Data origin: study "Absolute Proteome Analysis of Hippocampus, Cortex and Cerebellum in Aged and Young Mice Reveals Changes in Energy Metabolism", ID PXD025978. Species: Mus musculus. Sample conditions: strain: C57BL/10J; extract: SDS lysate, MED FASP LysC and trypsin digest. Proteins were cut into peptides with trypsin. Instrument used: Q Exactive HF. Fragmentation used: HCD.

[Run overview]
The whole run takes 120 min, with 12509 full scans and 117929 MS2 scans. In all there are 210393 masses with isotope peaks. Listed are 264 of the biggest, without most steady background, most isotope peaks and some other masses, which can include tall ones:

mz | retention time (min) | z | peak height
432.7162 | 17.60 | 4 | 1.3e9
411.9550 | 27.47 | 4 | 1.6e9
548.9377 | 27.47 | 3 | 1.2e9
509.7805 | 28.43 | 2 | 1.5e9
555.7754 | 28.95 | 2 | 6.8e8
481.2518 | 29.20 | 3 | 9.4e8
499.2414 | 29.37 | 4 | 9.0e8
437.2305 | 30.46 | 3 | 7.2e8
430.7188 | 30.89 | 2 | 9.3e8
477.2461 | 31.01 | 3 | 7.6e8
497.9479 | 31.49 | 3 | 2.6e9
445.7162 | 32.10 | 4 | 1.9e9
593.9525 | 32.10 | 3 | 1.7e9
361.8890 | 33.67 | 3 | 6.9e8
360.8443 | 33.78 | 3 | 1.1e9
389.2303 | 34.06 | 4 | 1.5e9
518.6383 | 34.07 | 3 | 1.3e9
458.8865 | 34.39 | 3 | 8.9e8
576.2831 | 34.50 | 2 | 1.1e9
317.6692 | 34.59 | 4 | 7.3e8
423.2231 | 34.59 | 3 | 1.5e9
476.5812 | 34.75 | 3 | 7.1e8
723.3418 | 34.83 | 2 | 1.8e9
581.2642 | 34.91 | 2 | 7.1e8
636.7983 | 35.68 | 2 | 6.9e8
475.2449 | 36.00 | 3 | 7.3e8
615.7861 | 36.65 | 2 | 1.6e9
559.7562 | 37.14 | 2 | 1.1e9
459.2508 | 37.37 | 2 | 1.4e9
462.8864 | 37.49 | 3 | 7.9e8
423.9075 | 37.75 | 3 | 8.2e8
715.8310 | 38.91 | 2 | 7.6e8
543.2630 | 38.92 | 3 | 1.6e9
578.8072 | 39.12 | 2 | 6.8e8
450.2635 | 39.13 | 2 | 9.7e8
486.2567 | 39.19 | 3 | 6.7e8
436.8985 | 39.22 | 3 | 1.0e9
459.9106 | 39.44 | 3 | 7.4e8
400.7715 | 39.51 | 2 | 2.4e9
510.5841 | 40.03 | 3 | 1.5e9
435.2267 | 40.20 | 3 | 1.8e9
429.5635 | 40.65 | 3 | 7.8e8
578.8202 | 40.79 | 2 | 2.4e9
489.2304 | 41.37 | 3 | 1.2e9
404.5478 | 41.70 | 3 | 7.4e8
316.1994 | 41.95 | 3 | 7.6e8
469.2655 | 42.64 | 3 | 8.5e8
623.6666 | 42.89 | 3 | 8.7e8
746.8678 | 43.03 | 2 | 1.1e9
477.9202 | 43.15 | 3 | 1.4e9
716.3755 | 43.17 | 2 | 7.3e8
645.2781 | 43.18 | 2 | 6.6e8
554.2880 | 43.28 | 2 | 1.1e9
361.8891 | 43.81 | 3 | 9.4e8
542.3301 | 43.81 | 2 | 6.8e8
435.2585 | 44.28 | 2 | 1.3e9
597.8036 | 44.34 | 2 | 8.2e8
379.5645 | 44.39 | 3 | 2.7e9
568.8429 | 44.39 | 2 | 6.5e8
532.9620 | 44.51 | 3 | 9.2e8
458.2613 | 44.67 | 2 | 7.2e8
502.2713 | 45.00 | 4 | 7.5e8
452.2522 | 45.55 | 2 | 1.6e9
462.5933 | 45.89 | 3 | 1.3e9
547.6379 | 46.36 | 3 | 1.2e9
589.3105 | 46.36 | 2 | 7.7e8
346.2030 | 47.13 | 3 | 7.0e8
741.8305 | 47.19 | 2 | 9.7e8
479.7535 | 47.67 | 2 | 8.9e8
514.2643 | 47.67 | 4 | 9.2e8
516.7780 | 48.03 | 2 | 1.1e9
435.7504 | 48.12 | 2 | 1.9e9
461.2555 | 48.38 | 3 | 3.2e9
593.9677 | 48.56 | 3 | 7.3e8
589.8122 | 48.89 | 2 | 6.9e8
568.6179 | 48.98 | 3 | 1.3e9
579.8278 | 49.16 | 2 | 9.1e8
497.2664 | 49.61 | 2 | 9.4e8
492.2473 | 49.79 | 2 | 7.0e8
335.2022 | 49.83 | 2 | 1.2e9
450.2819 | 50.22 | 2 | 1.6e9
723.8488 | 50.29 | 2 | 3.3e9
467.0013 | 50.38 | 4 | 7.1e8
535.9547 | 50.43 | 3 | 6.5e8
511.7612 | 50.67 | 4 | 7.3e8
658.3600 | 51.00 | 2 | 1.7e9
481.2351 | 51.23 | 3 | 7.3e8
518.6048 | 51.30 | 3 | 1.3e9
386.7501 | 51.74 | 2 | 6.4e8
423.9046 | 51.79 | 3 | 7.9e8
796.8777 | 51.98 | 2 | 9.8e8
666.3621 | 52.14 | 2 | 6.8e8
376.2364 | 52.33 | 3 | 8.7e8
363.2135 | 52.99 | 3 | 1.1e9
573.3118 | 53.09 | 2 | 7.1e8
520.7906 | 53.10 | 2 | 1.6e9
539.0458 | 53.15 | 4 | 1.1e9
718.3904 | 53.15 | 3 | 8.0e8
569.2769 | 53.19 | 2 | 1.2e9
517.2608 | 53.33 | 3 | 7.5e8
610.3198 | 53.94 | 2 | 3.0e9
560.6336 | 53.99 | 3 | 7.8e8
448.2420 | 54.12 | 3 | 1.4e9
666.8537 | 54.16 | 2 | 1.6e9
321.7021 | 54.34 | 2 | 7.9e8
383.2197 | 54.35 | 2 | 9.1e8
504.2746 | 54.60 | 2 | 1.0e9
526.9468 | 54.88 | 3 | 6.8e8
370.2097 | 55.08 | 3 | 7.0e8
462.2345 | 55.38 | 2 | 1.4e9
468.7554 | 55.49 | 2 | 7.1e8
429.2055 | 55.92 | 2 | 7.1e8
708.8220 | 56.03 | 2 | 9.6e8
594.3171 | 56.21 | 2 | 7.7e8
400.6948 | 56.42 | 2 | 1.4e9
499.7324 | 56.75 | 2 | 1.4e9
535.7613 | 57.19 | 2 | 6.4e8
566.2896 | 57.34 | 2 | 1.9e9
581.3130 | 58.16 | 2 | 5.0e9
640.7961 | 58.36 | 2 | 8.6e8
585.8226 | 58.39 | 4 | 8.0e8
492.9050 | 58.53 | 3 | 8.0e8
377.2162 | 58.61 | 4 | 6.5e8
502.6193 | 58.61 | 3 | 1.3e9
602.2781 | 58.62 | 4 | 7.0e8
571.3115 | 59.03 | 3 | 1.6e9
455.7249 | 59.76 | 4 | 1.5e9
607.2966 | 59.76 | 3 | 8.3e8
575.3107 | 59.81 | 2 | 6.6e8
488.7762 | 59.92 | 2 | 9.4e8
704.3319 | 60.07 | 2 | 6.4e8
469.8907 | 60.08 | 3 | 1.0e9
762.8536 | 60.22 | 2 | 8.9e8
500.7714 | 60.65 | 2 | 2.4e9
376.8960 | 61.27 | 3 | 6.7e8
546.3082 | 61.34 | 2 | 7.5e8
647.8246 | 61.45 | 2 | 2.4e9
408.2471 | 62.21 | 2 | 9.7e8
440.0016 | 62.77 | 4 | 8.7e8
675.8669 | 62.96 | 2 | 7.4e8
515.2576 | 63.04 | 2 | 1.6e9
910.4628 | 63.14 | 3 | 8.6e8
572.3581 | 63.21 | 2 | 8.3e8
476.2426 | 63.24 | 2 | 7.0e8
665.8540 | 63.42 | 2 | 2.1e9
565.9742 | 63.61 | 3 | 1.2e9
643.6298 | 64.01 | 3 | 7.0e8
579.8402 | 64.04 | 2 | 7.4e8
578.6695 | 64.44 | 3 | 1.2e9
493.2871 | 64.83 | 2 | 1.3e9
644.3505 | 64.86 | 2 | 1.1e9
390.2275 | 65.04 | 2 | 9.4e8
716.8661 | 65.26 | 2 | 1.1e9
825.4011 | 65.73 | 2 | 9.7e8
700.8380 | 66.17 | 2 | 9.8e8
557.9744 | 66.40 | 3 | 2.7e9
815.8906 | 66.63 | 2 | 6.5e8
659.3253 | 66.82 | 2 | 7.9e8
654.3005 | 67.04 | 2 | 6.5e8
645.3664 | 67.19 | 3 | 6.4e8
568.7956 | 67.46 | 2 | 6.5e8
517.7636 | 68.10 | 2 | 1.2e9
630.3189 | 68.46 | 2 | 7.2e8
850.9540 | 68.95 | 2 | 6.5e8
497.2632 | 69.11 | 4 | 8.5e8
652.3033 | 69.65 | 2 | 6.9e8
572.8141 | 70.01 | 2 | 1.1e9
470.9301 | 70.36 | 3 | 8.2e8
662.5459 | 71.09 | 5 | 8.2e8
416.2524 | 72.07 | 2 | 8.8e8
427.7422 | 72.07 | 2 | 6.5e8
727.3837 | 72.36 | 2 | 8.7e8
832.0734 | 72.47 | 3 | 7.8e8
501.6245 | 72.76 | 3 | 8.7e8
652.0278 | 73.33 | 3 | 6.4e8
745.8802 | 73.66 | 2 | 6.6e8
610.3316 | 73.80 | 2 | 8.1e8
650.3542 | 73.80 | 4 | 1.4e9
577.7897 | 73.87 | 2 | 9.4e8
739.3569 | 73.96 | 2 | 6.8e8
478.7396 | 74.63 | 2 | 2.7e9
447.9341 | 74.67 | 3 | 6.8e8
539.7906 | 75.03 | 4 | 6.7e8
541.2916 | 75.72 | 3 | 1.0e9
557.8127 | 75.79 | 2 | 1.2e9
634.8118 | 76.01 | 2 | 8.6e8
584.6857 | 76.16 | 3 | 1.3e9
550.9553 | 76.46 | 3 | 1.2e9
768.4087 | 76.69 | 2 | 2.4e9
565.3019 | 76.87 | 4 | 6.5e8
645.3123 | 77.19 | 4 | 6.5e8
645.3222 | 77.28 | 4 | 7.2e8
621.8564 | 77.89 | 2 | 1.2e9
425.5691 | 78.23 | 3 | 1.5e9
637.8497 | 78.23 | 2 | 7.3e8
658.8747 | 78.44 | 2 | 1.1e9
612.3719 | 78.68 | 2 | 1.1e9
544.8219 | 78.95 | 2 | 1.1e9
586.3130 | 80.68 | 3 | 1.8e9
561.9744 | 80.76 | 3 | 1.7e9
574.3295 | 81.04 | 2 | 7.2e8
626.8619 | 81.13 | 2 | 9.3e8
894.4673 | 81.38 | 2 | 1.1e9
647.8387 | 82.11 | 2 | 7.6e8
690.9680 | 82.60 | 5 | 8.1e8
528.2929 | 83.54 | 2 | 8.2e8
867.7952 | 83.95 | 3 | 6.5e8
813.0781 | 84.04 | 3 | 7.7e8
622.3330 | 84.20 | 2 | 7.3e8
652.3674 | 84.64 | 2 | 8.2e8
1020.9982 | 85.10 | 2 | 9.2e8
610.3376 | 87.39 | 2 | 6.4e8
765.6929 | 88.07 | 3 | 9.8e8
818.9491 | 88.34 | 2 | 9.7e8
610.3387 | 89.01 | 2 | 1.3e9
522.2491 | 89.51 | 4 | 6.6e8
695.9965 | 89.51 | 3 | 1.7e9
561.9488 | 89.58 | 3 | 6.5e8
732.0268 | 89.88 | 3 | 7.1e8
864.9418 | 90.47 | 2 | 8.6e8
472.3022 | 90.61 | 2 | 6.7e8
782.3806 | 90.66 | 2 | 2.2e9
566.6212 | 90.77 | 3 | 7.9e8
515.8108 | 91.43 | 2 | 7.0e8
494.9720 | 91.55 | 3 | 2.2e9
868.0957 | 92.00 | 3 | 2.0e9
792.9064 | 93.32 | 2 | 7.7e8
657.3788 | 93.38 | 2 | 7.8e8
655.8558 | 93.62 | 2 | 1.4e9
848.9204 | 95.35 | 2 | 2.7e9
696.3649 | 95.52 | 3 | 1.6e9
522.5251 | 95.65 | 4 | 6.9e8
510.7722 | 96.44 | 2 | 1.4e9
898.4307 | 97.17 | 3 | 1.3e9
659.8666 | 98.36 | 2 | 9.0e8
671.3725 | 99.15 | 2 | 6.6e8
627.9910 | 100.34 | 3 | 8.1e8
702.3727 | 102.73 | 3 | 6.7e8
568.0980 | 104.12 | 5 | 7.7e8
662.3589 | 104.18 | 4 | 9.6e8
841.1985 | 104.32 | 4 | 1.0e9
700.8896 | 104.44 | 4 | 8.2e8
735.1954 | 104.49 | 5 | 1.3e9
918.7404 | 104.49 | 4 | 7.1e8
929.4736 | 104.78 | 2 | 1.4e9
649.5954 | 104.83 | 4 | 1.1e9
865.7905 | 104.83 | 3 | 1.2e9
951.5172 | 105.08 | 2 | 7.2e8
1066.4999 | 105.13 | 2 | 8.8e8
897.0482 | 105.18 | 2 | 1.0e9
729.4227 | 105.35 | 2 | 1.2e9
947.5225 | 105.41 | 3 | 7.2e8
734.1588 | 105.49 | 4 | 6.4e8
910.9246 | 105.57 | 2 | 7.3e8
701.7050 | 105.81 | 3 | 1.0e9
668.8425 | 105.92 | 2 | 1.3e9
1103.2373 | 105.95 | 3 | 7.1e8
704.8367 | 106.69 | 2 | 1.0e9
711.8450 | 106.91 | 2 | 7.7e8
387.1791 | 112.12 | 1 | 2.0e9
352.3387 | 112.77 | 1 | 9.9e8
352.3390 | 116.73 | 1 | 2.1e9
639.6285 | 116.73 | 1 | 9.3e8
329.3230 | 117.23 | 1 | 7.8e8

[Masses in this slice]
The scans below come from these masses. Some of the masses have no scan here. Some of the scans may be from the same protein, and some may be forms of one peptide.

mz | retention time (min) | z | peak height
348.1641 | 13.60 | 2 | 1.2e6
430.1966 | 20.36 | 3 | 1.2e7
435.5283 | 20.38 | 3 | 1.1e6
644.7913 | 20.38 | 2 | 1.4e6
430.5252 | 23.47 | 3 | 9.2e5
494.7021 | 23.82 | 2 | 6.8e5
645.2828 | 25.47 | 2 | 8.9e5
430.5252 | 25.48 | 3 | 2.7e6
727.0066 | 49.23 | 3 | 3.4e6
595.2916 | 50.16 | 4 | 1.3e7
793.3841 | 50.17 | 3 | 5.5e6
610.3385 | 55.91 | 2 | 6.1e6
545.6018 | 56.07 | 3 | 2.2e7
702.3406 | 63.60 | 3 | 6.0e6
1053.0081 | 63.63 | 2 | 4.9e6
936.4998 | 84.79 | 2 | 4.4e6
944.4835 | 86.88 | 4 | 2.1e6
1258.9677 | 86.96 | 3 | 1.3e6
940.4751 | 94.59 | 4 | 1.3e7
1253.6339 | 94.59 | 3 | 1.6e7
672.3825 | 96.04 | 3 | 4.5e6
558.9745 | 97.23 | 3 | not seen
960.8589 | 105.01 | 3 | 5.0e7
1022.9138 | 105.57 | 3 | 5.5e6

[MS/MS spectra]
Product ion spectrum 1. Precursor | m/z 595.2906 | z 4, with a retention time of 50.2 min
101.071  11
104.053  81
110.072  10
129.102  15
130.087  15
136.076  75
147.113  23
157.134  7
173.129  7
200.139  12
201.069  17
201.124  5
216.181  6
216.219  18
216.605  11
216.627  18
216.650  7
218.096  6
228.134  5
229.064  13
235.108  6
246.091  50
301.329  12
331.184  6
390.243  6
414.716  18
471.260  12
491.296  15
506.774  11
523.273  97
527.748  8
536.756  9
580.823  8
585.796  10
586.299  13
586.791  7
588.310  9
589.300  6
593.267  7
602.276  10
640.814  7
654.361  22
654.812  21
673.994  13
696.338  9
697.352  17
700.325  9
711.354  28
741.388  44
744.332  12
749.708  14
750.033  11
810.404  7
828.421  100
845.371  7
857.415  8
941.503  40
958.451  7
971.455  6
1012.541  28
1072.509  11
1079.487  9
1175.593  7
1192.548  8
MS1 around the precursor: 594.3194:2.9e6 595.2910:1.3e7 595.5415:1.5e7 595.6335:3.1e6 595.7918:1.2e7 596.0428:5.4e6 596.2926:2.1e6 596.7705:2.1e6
Suggested sequence: MNISRQEQDTYALSSYTRSK (prob. 99%)
Assigned peaks:
- immonium Q, 101.071
- immonium M, 104.053
- y1-H2O, 129.102
- y1-NH3, 130.087
- immonium Y, 136.076
- y1, 147.113
- internal IS-CO, 173.129
- internal NI-CO, 200.139
- internal IS, 201.124
- a2, 218.096
- internal NI, 228.134
- b2-NH3, 229.064
- internal YA, 235.108
- b2, 246.091
- a3, 331.184
- y3, 390.243
- y7^2, 414.716
- y8^2, 471.260
- y4, 491.296
- y9^2, 506.774
- y10^2, 588.310
- b10-H2O^2, 593.267
- b10^2, 602.276
- y5, 654.361
- y17^3, 673.994
- y12^2, 696.338
- y6, 741.388
- y19^3, 749.708
- y7-H2O, 810.404
- y7, 828.421
- y8, 941.503
- y16-NH3^2, 958.451
- y9, 1012.541
- y10, 1175.593

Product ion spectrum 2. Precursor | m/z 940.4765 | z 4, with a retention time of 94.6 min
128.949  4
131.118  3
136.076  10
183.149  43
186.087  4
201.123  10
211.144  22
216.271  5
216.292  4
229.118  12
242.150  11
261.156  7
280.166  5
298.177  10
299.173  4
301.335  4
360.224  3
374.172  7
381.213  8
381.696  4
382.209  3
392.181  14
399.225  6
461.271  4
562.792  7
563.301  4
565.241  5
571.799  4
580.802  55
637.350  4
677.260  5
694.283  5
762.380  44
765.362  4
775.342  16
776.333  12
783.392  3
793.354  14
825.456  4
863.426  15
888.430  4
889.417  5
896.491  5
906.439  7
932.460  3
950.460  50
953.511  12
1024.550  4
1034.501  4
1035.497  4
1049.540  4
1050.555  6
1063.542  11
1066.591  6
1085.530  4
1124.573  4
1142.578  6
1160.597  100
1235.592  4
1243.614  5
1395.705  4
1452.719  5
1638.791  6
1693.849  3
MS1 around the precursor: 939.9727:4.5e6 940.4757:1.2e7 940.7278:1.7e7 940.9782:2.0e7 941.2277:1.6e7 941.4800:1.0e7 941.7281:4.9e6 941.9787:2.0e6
Suggested sequence: EVYMGNVIQGGEGQAPTRQATLGAGLPISTPCTTVNK (prob. 90%)
Assigned peaks:
- immonium Y, 136.076
- internal LP-CO, 183.149
- internal QG, 186.087
- a2, 201.123
- internal LP, 211.144
- b2, 229.118
- internal IQ, 242.150
- y2, 261.156
- internal PIS-H2O, 280.166
- internal PIS, 298.177
- internal IQG, 299.173
- y3, 360.224
- b3-H2O, 374.172
- y7^2, 381.696
- b3, 392.181
- internal PIST, 399.225
- y4, 461.271
- y11-H2O^2, 571.799
- y11^2, 580.802
- y12^2, 637.350
- b6-NH3, 677.260
- b6, 694.283
- y7, 762.380
- a7, 765.362
- b7-H2O, 775.342
- b7-NH3, 776.333
- b7, 793.354
- y8, 863.426
- b8-H2O, 888.430
- b8-NH3, 889.417
- b8, 906.439
- y9, 950.460
- b9, 1034.501
- b20-NH3^2, 1035.497
- y10, 1063.542
- b21-H2O^2, 1085.530
- y11-H2O, 1142.578
- y11, 1160.597
- b25^2, 1243.614

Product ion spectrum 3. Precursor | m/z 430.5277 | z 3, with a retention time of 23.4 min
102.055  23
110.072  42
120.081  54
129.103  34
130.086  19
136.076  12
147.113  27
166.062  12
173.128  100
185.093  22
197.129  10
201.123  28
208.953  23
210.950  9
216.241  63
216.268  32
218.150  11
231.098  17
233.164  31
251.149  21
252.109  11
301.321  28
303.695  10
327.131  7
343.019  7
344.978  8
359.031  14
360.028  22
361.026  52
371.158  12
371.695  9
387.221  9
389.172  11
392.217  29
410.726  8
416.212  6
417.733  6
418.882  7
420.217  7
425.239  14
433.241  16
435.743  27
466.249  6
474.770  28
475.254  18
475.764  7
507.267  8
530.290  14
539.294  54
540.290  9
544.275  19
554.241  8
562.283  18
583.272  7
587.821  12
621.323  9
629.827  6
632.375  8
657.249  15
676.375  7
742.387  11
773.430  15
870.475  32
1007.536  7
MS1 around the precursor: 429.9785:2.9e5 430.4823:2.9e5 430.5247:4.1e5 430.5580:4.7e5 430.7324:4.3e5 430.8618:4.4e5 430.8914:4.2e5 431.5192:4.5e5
Suggested sequence: IHMGN[+0.9840]CAENTAK (prob. 85%)
Assigned peaks:
- immonium E, 102.055
- immonium H, 110.072
- y1-H2O, 129.103
- y1-NH3, 130.086
- y1, 147.113
- y2-NH3, 201.123
- y2, 218.150
- b2, 251.149
- y4-NH3, 416.212
- y4, 433.241
- y5-H2O, 544.275
- b5, 554.241
- y5, 562.283
- b6, 657.249

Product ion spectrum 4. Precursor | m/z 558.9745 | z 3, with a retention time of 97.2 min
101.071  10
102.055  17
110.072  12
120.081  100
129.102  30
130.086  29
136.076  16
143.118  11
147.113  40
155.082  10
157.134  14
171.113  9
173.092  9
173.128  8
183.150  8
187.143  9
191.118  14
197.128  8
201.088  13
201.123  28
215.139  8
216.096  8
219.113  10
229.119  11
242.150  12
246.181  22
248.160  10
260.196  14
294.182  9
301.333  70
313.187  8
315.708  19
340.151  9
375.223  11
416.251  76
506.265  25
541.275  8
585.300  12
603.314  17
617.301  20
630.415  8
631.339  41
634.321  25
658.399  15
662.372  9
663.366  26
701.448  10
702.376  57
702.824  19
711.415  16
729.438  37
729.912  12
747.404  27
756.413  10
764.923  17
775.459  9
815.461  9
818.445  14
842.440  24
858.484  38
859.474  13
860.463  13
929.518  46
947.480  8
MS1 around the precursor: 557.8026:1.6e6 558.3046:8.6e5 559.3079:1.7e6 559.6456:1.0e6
Suggested sequence: TPIGSFLGSLASQPATK (prob. 90%)
Assigned peaks:
- immonium Q, 101.071
- immonium F, 120.081
- y1-H2O, 129.102
- y1-NH3, 130.086
- y1, 147.113
- a2, 171.113
- y2, 248.160
- b3-H2O, 294.182
- y4, 416.251
- b6-H2O, 585.300
- b6, 603.314
- y6, 631.339
- y7, 702.376
- y8, 815.461
- b9-H2O, 842.440

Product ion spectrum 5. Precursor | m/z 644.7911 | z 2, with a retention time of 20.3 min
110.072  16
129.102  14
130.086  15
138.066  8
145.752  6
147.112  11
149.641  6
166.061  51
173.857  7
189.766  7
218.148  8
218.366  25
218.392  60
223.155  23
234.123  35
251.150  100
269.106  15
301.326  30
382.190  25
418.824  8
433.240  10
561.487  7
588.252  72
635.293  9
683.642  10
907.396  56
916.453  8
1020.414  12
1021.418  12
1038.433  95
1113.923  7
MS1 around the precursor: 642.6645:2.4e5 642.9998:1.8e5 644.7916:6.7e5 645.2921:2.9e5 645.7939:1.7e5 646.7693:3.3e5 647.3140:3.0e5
Against scan 3, this peptide measures about 0.99 Da lighter. The peaks in common include scan 3's b2, y1, y2 and y4.
Suggested sequence: IHMGNCAENTAK (prob. 99%)
Assigned peaks:
- immonium H, 110.072
- y1-H2O, 129.102
- y1-NH3, 130.086
- y1, 147.112
- y2, 218.148
- a2, 223.155
- b2, 251.150
- internal HM, 269.106
- b3, 382.190
- y4, 433.240
- y11^2, 588.252
- y9, 907.396
- y10-H2O, 1020.414
- y10-NH3, 1021.418
- y10, 1038.433

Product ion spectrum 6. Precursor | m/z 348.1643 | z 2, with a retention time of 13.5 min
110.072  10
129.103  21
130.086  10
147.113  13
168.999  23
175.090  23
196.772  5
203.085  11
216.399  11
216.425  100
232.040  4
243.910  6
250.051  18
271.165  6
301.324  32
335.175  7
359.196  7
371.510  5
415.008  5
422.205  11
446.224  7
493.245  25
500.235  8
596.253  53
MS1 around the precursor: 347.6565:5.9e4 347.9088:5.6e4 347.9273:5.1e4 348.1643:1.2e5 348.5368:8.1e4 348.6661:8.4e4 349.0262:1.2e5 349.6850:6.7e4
Suggested sequence: VCASGMK (prob. 99%)
Assigned peaks:
- y1-H2O, 129.103
- y1-NH3, 130.086
- y1, 147.113
- a2, 175.090
- b2, 203.085
- y3, 335.175
- y4, 422.205
- y5, 493.245
- y6, 596.253

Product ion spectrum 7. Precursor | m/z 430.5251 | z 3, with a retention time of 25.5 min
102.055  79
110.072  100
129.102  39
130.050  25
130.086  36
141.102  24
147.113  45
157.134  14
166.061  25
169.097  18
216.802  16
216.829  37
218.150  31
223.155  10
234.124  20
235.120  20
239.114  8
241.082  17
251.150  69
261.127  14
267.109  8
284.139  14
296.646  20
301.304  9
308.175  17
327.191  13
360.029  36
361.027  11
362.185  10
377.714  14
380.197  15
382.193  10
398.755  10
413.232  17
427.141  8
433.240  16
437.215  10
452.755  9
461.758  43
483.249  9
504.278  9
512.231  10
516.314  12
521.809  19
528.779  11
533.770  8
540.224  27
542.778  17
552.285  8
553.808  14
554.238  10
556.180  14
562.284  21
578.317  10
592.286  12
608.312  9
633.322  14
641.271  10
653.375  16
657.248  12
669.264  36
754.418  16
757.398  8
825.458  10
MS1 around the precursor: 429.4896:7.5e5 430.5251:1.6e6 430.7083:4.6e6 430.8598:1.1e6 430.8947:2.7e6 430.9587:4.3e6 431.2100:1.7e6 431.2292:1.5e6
The same precursor as scan 3, but 2 min later. The peaks in common include scan 3's b2, b5, b6, y1, y2, y4 and y5.
Suggested sequence: IHMGN[+0.9840]CAENTAK (prob. 98%)
Assigned peaks:
- immonium E, 102.055
- immonium H, 110.072
- y1-H2O, 129.102
- y1-NH3, 130.086
- y1, 147.113
- y2, 218.150
- a2, 223.155
- b2, 251.150
- b3, 382.193
- y4, 433.240
- b5, 554.238
- y5, 562.284
- y6, 633.322
- b6, 657.248

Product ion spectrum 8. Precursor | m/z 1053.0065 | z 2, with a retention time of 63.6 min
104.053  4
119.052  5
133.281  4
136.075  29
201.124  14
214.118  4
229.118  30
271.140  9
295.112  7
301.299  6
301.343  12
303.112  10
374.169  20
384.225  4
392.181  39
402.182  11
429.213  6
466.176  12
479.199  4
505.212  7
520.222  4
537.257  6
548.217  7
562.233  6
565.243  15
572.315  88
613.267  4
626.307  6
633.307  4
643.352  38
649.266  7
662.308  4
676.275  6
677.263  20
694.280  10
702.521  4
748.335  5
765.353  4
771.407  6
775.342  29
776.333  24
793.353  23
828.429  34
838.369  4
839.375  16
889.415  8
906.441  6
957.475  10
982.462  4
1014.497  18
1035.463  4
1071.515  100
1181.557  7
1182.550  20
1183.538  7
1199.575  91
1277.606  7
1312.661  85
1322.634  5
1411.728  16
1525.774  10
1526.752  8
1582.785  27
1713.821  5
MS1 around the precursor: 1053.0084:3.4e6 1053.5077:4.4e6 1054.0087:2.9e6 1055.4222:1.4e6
Compared with scan 2, the neutral mass is about 1653.88 Da lighter. Recurring here: scan 2's b2, b3, b6, b7 and b8.
Suggested sequence: EVYMGNVIQGGEGQAPTRQA (prob. 99%)
Assigned peaks:
- immonium M, 104.053
- immonium Y, 136.075
- a2, 201.124
- internal NV, 214.118
- b2, 229.118
- internal GNV, 271.140
- internal YM, 295.112
- internal MGN, 303.112
- b3-H2O, 374.169
- internal GNVI, 384.225
- b3, 392.181
- internal MGNV, 402.182
- internal YMGN, 466.176
- b4-H2O, 505.212
- b5-H2O, 562.233
- y5, 572.315
- y6, 643.352
- b6-H2O, 676.275
- b6-NH3, 677.263
- b6, 694.280
- y7, 771.407
- b7-H2O, 775.342
- b7-NH3, 776.333
- b7, 793.353
- y8, 828.429
- b8-NH3, 889.415
- b8, 906.441
- y9, 957.475
- y10, 1014.497
- y11, 1071.515
- y12-H2O, 1181.557
- y12-NH3, 1182.550
- y12, 1199.575
- y13, 1312.661
- y14, 1411.728
- y15, 1525.774
- y16, 1582.785
- y17, 1713.821

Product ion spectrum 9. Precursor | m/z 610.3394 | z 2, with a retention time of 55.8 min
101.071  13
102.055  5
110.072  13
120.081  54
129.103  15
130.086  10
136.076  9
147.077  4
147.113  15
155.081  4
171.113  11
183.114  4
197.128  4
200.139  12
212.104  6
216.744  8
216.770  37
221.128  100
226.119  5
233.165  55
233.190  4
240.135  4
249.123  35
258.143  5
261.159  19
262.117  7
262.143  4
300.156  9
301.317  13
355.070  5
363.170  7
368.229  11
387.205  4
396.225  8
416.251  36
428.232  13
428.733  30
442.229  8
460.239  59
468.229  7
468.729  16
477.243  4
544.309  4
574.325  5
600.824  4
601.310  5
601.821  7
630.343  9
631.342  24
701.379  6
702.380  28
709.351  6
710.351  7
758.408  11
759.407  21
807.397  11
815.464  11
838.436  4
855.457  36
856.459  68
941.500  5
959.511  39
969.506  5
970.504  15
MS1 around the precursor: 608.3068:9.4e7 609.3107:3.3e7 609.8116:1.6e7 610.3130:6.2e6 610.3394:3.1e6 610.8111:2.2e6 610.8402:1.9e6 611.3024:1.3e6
Against scan 4, the neutral mass is about 455.24 Da lighter. The peaks in common include that scan's y1, y4, y6, y7 and y8.
Suggested sequence: FLGSLASQPATK (prob. 99%)
Assigned peaks:
- immonium Q, 101.071
- immonium F, 120.081
- y1-H2O, 129.103
- y1-NH3, 130.086
- y1, 147.113
- a2, 233.165
- internal LGS-H2O, 240.135
- internal LGS, 258.143
- b2, 261.159
- b4-H2O, 387.205
- y4, 416.251
- y5, 544.309
- parent-NH3^2, 601.821
- y6, 631.342
- y7, 702.380
- y8, 815.464
- y10-H2O, 941.500
- y10, 959.511

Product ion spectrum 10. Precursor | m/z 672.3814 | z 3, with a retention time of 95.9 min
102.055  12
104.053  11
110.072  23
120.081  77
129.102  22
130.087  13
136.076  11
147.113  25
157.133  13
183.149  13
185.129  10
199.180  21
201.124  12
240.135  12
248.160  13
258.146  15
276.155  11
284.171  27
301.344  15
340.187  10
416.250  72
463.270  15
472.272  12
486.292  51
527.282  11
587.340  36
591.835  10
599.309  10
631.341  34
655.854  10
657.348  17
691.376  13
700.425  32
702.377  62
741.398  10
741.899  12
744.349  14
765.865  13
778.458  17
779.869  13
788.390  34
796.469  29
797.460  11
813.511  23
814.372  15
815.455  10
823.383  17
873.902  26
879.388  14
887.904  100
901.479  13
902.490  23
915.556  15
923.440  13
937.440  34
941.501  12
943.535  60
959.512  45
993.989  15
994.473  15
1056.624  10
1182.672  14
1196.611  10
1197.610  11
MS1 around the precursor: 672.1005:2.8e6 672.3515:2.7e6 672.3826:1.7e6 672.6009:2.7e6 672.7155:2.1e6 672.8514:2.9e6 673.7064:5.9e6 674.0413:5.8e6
Compared with scan 4, this peptide measures about 340.22 Da heavier. The peaks in common include scan 4's y1, y2, y4, y6, y7 and y8. Shifted by that mass: that scan's b6 to 943.535 (b9 here).
Suggested sequence: AIRTPIGSFLGSLASQPATK (prob. 99%)
Assigned peaks:
- immonium F, 120.081
- y1-H2O, 129.102
- y1-NH3, 130.087
- y1, 147.113
- a2, 157.133
- b2, 185.129
- internal SL, 201.124
- internal IGS-H2O, 240.135
- y2, 248.160
- internal IGS, 258.146
- y4, 416.250
- b9-H2O^2, 463.270
- b9^2, 472.272
- y5-NH3, 527.282
- b12-H2O^2, 591.835
- y6, 631.341
- y7, 702.377
- b8-H2O, 778.458
- b8, 796.469
- y8-H2O, 797.460
- y8, 815.455
- y9, 902.490
- y10-H2O, 941.501
- b9, 943.535
- y10, 959.512
- b10, 1056.624
- b12-H2O, 1182.672

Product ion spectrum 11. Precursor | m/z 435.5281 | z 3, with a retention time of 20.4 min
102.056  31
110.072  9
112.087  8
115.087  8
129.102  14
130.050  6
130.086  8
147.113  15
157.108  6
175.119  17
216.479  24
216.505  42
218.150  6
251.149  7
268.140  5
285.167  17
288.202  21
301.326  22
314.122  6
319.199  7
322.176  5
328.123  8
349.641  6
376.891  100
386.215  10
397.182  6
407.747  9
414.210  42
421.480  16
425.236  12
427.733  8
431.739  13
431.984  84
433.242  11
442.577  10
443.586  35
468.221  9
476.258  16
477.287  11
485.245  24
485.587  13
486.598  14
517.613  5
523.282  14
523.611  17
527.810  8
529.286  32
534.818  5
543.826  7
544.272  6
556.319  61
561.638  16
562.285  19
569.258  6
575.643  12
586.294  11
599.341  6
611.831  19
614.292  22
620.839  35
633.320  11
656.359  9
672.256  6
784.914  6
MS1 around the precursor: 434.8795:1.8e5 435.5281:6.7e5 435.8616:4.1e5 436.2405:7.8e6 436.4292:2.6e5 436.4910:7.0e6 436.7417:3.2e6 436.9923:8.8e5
Relative to scan 5, the neutral mass is about 15.99 Da heavier. Shared peaks include that scan's b2, y1, y2 and y4.
Suggested sequence: IHM[+15.9949]GNCAENTAK (prob. 90%)
Assigned peaks:
- immonium E, 102.056
- immonium H, 110.072
- y1-H2O, 129.102
- y1-NH3, 130.086
- y1, 147.113
- y2, 218.150
- b2, 251.149
- y3, 319.199
- b6-NH3^2, 328.123
- y4, 433.242
- y5-H2O, 544.272
- y5, 562.285
- b5, 569.258
- y6, 633.320
- b6, 672.256

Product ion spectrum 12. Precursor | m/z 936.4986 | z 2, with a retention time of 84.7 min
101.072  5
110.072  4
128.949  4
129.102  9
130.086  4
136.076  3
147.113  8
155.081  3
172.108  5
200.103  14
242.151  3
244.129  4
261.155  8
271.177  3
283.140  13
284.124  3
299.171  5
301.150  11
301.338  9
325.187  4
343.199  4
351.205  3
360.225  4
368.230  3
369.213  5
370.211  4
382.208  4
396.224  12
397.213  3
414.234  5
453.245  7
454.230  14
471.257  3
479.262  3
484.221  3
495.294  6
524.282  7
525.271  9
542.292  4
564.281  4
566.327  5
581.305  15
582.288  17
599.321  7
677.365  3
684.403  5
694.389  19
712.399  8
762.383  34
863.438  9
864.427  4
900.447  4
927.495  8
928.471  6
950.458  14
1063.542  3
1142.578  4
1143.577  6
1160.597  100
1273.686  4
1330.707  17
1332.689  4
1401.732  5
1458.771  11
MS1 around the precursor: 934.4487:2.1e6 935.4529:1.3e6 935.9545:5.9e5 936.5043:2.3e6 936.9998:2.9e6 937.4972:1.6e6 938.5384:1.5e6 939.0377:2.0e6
Against scan 2, the neutral mass is about 1886.89 Da lighter. Shared peaks include scan 2's y2, y3, y7, y8, y9, y10 and y11.
Suggested sequence: QATLGAGLPISTPCTTVNK (prob. 99%)
Assigned peaks:
- a1, 101.072
- y1-H2O, 129.102
- y1-NH3, 130.086
- y1, 147.113
- a2, 172.108
- b2, 200.103
- internal LGA, 242.151
- y2-NH3, 244.129
- y2, 261.155
- b3-H2O, 283.140
- b3-NH3, 284.124
- internal LGAG, 299.171
- b3, 301.150
- y3-NH3, 343.199
- y3, 360.225
- b4-H2O, 396.224
- b4-NH3, 397.213
- b4, 414.234
- b5-H2O, 453.245
- b5-NH3, 454.230
- b5, 471.257
- b6-H2O, 524.282
- b6-NH3, 525.271
- b6, 542.292
- b7-H2O, 581.305
- b7-NH3, 582.288
- b7, 599.321
- a8, 684.403
- b8-H2O, 694.389
- b8, 712.399
- y7, 762.383
- y8, 863.438
- parent-H2O^2, 927.495
- y9, 950.458
- y10, 1063.542
- y11-H2O, 1142.578
- y11-NH3, 1143.577
- y11, 1160.597
- y12, 1273.686
- y13, 1330.707
- y14, 1401.732
- y15, 1458.771

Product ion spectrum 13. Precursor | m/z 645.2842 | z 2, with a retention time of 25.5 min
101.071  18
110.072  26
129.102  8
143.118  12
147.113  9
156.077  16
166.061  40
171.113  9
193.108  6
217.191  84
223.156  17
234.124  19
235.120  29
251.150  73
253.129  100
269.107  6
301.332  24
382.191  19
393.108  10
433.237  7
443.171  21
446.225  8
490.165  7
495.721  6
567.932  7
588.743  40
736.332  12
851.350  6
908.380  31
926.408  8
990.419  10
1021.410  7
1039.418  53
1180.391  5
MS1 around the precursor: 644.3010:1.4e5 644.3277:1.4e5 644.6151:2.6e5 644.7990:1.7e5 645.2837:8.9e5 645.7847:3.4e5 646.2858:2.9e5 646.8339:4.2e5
Same neutral mass as scan 7, at another charge and at about the same time. The peaks in common include that scan's b2, b3, y1 and y4.
Suggested sequence: IHMGN[+0.9840]CAENTAK (prob. 98%)
Assigned peaks:
- immonium H, 110.072
- y1-H2O, 129.102
- y1, 147.113
- a2, 223.156
- b2, 251.150
- b3, 382.191
- y4, 433.237
- y11^2, 588.743
- y7, 736.332
- y8, 851.350
- y9, 908.380
- y10-H2O, 1021.410
- y10, 1039.418

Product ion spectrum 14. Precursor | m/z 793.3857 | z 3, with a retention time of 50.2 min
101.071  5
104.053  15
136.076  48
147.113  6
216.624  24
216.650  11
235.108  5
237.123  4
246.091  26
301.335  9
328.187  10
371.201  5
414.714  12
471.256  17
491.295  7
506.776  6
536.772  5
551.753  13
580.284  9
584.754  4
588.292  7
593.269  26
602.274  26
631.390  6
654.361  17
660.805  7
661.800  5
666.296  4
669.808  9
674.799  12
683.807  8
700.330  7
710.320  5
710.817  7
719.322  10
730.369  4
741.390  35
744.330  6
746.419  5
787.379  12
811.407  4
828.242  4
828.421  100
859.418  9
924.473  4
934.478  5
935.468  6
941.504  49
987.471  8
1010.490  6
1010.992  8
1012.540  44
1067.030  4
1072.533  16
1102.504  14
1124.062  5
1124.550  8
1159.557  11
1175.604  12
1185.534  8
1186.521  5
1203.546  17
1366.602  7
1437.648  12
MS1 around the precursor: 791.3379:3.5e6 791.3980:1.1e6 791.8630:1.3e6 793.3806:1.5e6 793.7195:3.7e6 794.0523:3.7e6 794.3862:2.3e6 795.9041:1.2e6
Same neutral mass as scan 1, in a different charge state and at about the same time. Shared peaks include that scan's y6, y7, y7^2, y8, y8^2, y9, y9^2 and y10.
Suggested sequence: MNISRQEQDTYALSSYTRSK (prob. 99%)
Assigned peaks:
- immonium Q, 101.071
- immonium M, 104.053
- immonium Y, 136.076
- y1, 147.113
- internal YA, 235.108
- b2, 246.091
- y6^2, 371.201
- y7^2, 414.714
- y8^2, 471.256
- y4, 491.295
- y9^2, 506.776
- b9^2, 551.753
- b10-H2O^2, 593.269
- b10^2, 602.274
- y5, 654.361
- b11-H2O^2, 674.799
- b11^2, 683.807
- b12-H2O^2, 710.320
- b12-NH3^2, 710.817
- b12^2, 719.322
- b6, 730.369
- y6, 741.390
- parent-H2O^3, 787.379
- y7, 828.421
- b7, 859.418
- y8-NH3, 924.473
- y8, 941.504
- b8, 987.471
- y17^2, 1010.490
- y17^2 13C, 1010.992
- y9, 1012.540
- y18^2, 1067.030
- b9, 1102.504
- y19^2, 1124.062
- y10, 1175.604
- b10-H2O, 1185.534
- b10-NH3, 1186.521
- b10, 1203.546
- b11, 1366.602
- b12, 1437.648

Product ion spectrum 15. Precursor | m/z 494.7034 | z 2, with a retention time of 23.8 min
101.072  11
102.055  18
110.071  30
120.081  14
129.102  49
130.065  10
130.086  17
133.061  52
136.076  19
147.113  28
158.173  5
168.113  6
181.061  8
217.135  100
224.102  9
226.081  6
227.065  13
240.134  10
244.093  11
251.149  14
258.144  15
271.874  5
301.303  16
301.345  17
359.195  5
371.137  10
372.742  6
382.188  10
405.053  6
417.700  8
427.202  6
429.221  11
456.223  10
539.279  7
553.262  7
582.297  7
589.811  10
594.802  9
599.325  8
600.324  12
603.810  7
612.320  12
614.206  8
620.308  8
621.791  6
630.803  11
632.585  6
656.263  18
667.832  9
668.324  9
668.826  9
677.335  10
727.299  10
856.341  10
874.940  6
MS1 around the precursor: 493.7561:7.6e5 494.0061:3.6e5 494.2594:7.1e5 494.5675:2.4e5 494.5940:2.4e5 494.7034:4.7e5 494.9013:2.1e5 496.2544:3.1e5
Relative to scan 5, the neutral mass is about 300.18 Da lighter. The peaks in common include scan 5's b2 and b3. Shifted by that mass: that scan's y4 to 133.061 (y1 here).
Suggested sequence: IHMGNCAEN (prob. 99%)
Assigned peaks:
- immonium E, 102.055
- immonium H, 110.071
- y1, 133.061
- y2-H2O, 244.093
- b2, 251.149
- b3, 382.188
- b6, 656.263
- b7, 727.299
- b8, 856.341

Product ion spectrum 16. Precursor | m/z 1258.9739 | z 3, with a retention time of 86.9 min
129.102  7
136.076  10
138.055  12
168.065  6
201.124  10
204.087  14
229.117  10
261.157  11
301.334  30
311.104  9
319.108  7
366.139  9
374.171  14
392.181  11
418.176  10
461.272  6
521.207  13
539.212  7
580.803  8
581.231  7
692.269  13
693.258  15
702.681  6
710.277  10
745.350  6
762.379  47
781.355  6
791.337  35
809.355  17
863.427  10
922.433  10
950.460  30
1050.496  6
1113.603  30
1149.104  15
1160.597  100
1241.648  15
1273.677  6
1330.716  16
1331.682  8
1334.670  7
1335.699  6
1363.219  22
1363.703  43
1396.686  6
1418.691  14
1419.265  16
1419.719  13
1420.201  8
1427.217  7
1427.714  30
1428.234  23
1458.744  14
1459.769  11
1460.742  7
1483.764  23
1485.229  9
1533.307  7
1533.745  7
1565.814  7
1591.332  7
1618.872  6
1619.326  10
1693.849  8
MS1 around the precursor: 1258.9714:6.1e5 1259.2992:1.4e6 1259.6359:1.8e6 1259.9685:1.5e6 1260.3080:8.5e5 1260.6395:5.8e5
Relative to scan 2, this peptide measures about 16.02 Da heavier. Shared peaks include that scan's b3, y2, y4, y7, y8, y9, y11 and y11^2.
Suggested sequence: EVYM[+15.9949]GNVIQGGEGQAPTRQATLGAGLPISTPCTTVNK (prob. 90%)
Assigned peaks:
- y1-H2O, 129.102
- immonium Y, 136.076
- a2, 201.124
- b2, 229.117
- y2, 261.157
- internal YM[+15.9949], 311.104
- internal M[+15.9949]GN, 319.108
- b3-H2O, 374.171
- b3, 392.181
- internal M[+15.9949]GNV, 418.176
- y4, 461.272
- b4-H2O, 521.207
- b4, 539.212
- y11^2, 580.803
- b6-H2O, 692.269
- b6-NH3, 693.258
- b6, 710.277
- y7-NH3, 745.350
- y7, 762.379
- a7, 781.355
- b7-H2O, 791.337
- b7, 809.355
- y8, 863.427
- b8, 922.433
- y9, 950.460
- b9, 1050.496
- y22^2, 1113.603
- y23^2, 1149.104
- y11, 1160.597
- y25^2, 1241.648
- y12, 1273.677
- y13, 1330.716
- y27^2, 1334.670
- y28^2, 1363.219
- y29-NH3^2, 1418.691
- y29^2, 1427.217
- y15, 1458.744
- y30^2, 1483.764
- y31^2, 1533.307

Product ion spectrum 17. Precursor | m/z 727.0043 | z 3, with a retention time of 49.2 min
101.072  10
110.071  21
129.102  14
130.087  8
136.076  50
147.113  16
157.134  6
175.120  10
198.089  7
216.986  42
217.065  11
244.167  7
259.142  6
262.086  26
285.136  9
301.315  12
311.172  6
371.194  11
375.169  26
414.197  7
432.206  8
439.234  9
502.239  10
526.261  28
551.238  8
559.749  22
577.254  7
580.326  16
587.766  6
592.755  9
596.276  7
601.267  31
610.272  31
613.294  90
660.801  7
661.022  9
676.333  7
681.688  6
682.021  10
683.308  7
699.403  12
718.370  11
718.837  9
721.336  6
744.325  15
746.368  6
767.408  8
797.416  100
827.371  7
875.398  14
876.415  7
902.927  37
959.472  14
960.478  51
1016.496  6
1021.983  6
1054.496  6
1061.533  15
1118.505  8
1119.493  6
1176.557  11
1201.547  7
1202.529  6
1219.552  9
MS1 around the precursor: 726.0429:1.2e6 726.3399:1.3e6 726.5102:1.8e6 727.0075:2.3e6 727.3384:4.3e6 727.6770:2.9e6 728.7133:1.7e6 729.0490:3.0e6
Suggested sequence: M[+15.9949]NISRQEQDTYALSSYTR (prob. 99%)
Assigned peaks:
- immonium Q, 101.072
- immonium Y, 136.076
- y1, 175.120
- b2-CH4SO, 198.089
- y2-NH3, 259.142
- b2, 262.086
- b3-CH4SO, 311.172
- b3, 375.169
- y3, 439.234
- b8^2, 502.239
- y4, 526.261
- b9-NH3^2, 551.238
- b9^2, 559.749
- y5-NH3, 596.276
- b5-NH3, 601.267
- b10^2, 610.272
- y5, 613.294
- a6, 718.370
- parent-NH3^3, 721.336
- b6, 746.368
- y7, 797.416
- b14^2, 827.371
- b7, 875.398
- y15^2, 902.927
- y16^2, 959.472
- y8, 960.478
- y17^2, 1016.496
- b9-CH4SO, 1054.496
- y9, 1061.533
- b9, 1118.505
- y10, 1176.557
- b10-H2O, 1201.547
- b10-NH3, 1202.529
- b10, 1219.552

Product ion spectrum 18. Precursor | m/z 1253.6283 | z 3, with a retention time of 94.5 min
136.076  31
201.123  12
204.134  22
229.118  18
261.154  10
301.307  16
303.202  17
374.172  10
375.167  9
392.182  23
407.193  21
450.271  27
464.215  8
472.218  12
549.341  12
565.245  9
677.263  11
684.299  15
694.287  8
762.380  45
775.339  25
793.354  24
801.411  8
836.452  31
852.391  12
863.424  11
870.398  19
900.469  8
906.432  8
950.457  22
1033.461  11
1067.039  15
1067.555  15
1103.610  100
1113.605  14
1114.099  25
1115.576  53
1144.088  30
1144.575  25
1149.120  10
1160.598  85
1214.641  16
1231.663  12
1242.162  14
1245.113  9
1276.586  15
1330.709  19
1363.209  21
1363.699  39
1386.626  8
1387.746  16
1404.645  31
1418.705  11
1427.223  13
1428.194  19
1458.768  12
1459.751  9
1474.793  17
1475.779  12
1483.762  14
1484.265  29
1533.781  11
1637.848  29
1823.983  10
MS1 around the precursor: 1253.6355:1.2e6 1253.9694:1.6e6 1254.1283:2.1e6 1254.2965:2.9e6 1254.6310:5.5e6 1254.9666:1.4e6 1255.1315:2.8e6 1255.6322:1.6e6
The same neutral mass as scan 2, in a different charge state and at about the same time. Shared peaks include that scan's b6, b7, b8, y2, y7, y8, y9 and y11.
Suggested sequence: EVYMGNVIQGGEGQAPTRQATLGAGLPISTPCTTVNK (prob. 90%)
Assigned peaks:
- immonium Y, 136.076
- a2, 201.123
- b2, 229.118
- y2, 261.154
- b3-H2O, 374.172
- b3, 392.182
- b6-NH3, 677.263
- b6, 694.287
- y7, 762.380
- b7-H2O, 775.339
- b7, 793.354
- y8, 863.424
- b8, 906.432
- y9, 950.457
- y22^2, 1113.605
- y22^2 13C, 1114.099
- y23^2, 1149.120
- y11, 1160.598
- y13, 1330.709
- y28^2, 1363.209
- y28^2 13C, 1363.699
- y29-NH3^2, 1418.705
- y29^2, 1427.223
- y15, 1458.768
- y30-H2O^2, 1474.793
- y30^2, 1483.762
- y30^2 13C, 1484.265
Likely co-fragmented peptide: YGGPPPDSVYSGVQPGIGTEVFVGK, charge 2, m/z 1254.13; its peaks: y2 204.134, y3 303.202, b4 375.167, y4 450.271, b5 472.218, y5 549.341, b7 684.299, y8 836.452, b9 870.398, b10 1033.461, y11 1103.610, y12 1231.663, b13 1276.586, b14 1404.645, y16 1637.848

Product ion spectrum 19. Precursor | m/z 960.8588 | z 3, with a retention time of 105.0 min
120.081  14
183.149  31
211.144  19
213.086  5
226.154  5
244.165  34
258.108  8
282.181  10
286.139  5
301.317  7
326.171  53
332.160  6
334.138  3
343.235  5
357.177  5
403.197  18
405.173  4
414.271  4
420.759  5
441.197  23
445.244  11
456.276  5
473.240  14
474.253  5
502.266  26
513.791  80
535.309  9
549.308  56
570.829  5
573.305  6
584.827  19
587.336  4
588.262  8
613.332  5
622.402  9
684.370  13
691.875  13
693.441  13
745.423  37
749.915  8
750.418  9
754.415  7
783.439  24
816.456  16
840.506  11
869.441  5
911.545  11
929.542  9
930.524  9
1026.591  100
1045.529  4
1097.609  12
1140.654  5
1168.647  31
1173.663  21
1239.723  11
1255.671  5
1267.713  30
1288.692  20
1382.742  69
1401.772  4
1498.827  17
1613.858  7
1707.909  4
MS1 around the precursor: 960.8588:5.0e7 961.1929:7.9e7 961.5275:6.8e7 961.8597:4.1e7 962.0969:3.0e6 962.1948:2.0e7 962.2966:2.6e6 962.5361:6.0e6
Suggested sequence: PLARIAAFADAAVDPIDFPLAPAYAVPK (prob. 99%)
Assigned peaks:
- immonium F, 120.081
- a2, 183.149
- b2, 211.144
- internal DP, 213.086
- y2-H2O, 226.154
- y2, 244.165
- internal ADA, 258.108
- b3, 282.181
- internal AVD, 286.139
- internal DPI, 326.171
- internal PAY, 332.160
- internal FAD, 334.138
- y3, 343.235
- internal DAAV, 357.177
- internal APAY, 403.197
- y4, 414.271
- b8^2, 420.759
- internal DPID, 441.197
- b9^2, 456.276
- internal PIDF, 473.240
- internal PAYAV, 502.266
- b10^2, 513.791
- b11^2, 549.308
- b12^2, 584.827
- y11^2, 587.336
- internal PLAPAY, 613.332
- b6, 622.402
- b14^2, 691.875
- b7, 693.441
- y7, 745.423
- y14^2, 749.915
- y14^2 13C, 750.418
- y8, 816.456
- b8, 840.506
- b9, 911.545
- y9, 929.542
- b11, 1097.609
- a12, 1140.654
- b12, 1168.647
- y11, 1173.663
- a13, 1239.723
- b13, 1267.713
- y12, 1288.692
- b14, 1382.742
- y13, 1401.772
- y14, 1498.827
- y15, 1613.858
- b17, 1707.909

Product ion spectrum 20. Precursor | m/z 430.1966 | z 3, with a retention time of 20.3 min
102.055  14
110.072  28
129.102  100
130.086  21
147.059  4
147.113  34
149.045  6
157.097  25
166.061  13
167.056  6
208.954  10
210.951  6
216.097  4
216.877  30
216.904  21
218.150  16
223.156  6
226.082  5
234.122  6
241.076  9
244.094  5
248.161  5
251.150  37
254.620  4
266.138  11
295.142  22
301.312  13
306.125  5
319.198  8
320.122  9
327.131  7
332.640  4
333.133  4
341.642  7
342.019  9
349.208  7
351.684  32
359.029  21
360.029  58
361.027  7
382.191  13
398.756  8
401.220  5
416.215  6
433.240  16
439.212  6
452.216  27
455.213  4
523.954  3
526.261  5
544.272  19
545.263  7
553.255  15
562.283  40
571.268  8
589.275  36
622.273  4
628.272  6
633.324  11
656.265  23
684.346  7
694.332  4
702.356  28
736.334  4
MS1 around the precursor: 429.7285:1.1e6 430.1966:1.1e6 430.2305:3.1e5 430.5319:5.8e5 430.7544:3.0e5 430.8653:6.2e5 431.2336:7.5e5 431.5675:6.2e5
The same neutral mass as scan 5, at another charge and at about the same time. Recurring here: that scan's b2, b3, y1, y2 and y4.
Suggested sequence: IHMGNCAENTAK (prob. 99%)
Assigned peaks:
- immonium E, 102.055
- immonium H, 110.072
- y1-H2O, 129.102
- y1-NH3, 130.086
- y1, 147.113
- y2, 218.150
- a2, 223.156
- b2, 251.150
- y3, 319.198
- b6-NH3^2, 320.122
- b3, 382.191
- y4-NH3, 416.215
- y4, 433.240
- b4, 439.212
- y5-H2O, 544.272
- b5, 553.255
- y5, 562.283
- a6, 628.272
- y6, 633.324
- b6, 656.265
- y7, 736.334

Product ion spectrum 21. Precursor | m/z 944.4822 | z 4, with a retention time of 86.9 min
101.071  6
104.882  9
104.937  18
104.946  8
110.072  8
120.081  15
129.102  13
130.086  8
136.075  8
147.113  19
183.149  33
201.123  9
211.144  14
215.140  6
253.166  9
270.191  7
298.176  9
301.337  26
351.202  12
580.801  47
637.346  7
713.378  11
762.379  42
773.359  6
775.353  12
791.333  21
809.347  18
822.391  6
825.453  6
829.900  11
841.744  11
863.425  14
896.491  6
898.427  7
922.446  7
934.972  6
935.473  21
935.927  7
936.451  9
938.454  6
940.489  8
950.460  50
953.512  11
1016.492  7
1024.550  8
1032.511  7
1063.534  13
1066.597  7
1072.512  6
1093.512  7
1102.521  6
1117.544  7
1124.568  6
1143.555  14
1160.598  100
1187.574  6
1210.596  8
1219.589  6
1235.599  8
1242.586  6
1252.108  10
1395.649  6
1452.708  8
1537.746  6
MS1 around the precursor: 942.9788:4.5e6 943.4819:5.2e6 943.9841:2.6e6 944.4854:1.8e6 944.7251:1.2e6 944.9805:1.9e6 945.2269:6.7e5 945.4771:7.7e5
The same neutral mass as scan 16, in a different charge state and at about the same time. The peaks in common include that scan's b7, y7, y8, y9, y11 and y11^2.
Suggested sequence: EVYM[+15.9949]GNVIQGGEGQAPTRQATLGAGLPISTPCTTVNK (prob. 90%)
Assigned peaks:
- immonium Q, 101.071
- y1-H2O, 129.102
- y1-NH3, 130.086
- immonium Y, 136.075
- y1, 147.113
- internal LP-CO, 183.149
- a2, 201.123
- internal LP, 211.144
- internal TL, 215.140
- internal PIS, 298.176
- y11^2, 580.801
- y12^2, 637.346
- y7, 762.379
- b7-H2O, 791.333
- b7, 809.347
- y8, 863.425
- y9, 950.460
- y10, 1063.534
- b21-H2O^2, 1093.512
- b21^2, 1102.521
- y11, 1160.598
- b23^2, 1187.574
- b25-H2O^2, 1242.586

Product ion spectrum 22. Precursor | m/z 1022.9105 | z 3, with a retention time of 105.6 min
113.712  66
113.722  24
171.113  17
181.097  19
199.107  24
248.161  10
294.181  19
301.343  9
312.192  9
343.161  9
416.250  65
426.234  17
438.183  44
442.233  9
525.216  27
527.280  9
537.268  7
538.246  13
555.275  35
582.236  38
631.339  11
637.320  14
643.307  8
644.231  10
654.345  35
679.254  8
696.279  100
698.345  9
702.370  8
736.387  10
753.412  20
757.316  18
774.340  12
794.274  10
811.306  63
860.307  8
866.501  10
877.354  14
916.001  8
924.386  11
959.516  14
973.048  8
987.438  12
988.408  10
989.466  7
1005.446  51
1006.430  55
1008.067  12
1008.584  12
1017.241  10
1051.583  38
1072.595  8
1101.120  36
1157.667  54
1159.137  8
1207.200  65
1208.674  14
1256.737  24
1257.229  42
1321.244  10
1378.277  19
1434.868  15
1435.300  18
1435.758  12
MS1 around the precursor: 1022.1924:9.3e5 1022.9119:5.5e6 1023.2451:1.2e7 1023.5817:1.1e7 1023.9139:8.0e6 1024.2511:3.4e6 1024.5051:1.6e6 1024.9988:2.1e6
Against scan 10, this peptide measures about 1051.59 Da heavier. Recurring here: scan 10's y2, y4, y6, y7 and y10.
Suggested sequence: PTLNEVVIVSAIRTPIGSFLGSLASQPATK (prob. 99%)
Assigned peaks:
- a2, 171.113
- b2-H2O, 181.097
- b2, 199.107
- y2, 248.161
- b3-H2O, 294.181
- b3, 312.192
- internal NEV, 343.161
- y4, 416.250
- b4, 426.234
- y5-NH3, 527.280
- b5-H2O, 537.268
- b5-NH3, 538.246
- b5, 555.275
- y6, 631.339
- b6-NH3, 637.320
- b6, 654.345
- y7, 702.370
- b7-NH3, 736.387
- b7, 753.412
- b8, 866.501
- y18^2, 916.001
- y10, 959.516
- y20^2, 1008.067
- parent-NH3^3, 1017.241
- y21^2, 1051.583
- y11, 1072.595
- y22^2, 1101.120
- y23^2, 1157.667
- y24^2, 1207.200
- y25^2, 1256.737
- y25^2 13C, 1257.229
- y26^2, 1321.244
- y27^2, 1378.277

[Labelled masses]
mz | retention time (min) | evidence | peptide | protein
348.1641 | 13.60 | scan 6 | VCASGMK | Acat1
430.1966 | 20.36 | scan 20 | IHMGNCAENTAK | Acat1
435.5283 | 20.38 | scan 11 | IHM[+15.9949]GNCAENTAK | Acat1
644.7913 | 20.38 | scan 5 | IHMGNCAENTAK | Acat1
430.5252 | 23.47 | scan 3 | IHMGN[+0.9840]CAENTAK | Acat1
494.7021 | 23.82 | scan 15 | IHMGNCAEN | Acat1
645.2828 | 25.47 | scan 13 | IHMGN[+0.9840]CAENTAK | Acat1
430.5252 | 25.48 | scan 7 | IHMGN[+0.9840]CAENTAK | Acat1
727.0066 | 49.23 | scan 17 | M[+15.9949]NISRQEQDTYALSSYTR | Acat1
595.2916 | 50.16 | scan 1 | MNISRQEQDTYALSSYTRSK | Acat1
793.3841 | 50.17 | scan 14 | MNISRQEQDTYALSSYTRSK | Acat1
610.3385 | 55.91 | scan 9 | FLGSLASQPATK | Acat1
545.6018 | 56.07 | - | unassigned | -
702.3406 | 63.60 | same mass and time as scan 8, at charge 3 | EVYMGNVIQGGEGQAPTRQA | Acat1
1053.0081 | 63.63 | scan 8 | EVYMGNVIQGGEGQAPTRQA | Acat1
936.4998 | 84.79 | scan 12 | QATLGAGLPISTPCTTVNK | Acat1
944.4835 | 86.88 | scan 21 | EVYM[+15.9949]GNVIQGGEGQAPTRQATLGAGLPISTPCTTVNK | Acat1
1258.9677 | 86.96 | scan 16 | EVYM[+15.9949]GNVIQGGEGQAPTRQATLGAGLPISTPCTTVNK | Acat1
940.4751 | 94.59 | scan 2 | EVYMGNVIQGGEGQAPTRQATLGAGLPISTPCTTVNK | Acat1
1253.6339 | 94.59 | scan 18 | EVYMGNVIQGGEGQAPTRQATLGAGLPISTPCTTVNK | Acat1
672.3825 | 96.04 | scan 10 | AIRTPIGSFLGSLASQPATK | Acat1
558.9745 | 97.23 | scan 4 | TPIGSFLGSLASQPATK | Acat1
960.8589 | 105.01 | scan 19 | PLARIAAFADAAVDPIDFPLAPAYAVPK | Acat1
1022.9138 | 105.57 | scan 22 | PTLNEVVIVSAIRTPIGSFLGSLASQPATK | Acat1

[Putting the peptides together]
- Scans 1, 2, 3, 4, 5, 6, 7, 8, 9, 10, 11, 12, 13, 14, 15, 16, 17, 18, 19, 20, 21 and 22: 13 peptides of Acetyl-CoA acetyltransferase, mitochondrial (Acat1, Q8QZT1). These scans cover residues 34-63, 85-128, 188-199, 201-220 and 305-332 of its 424 residues.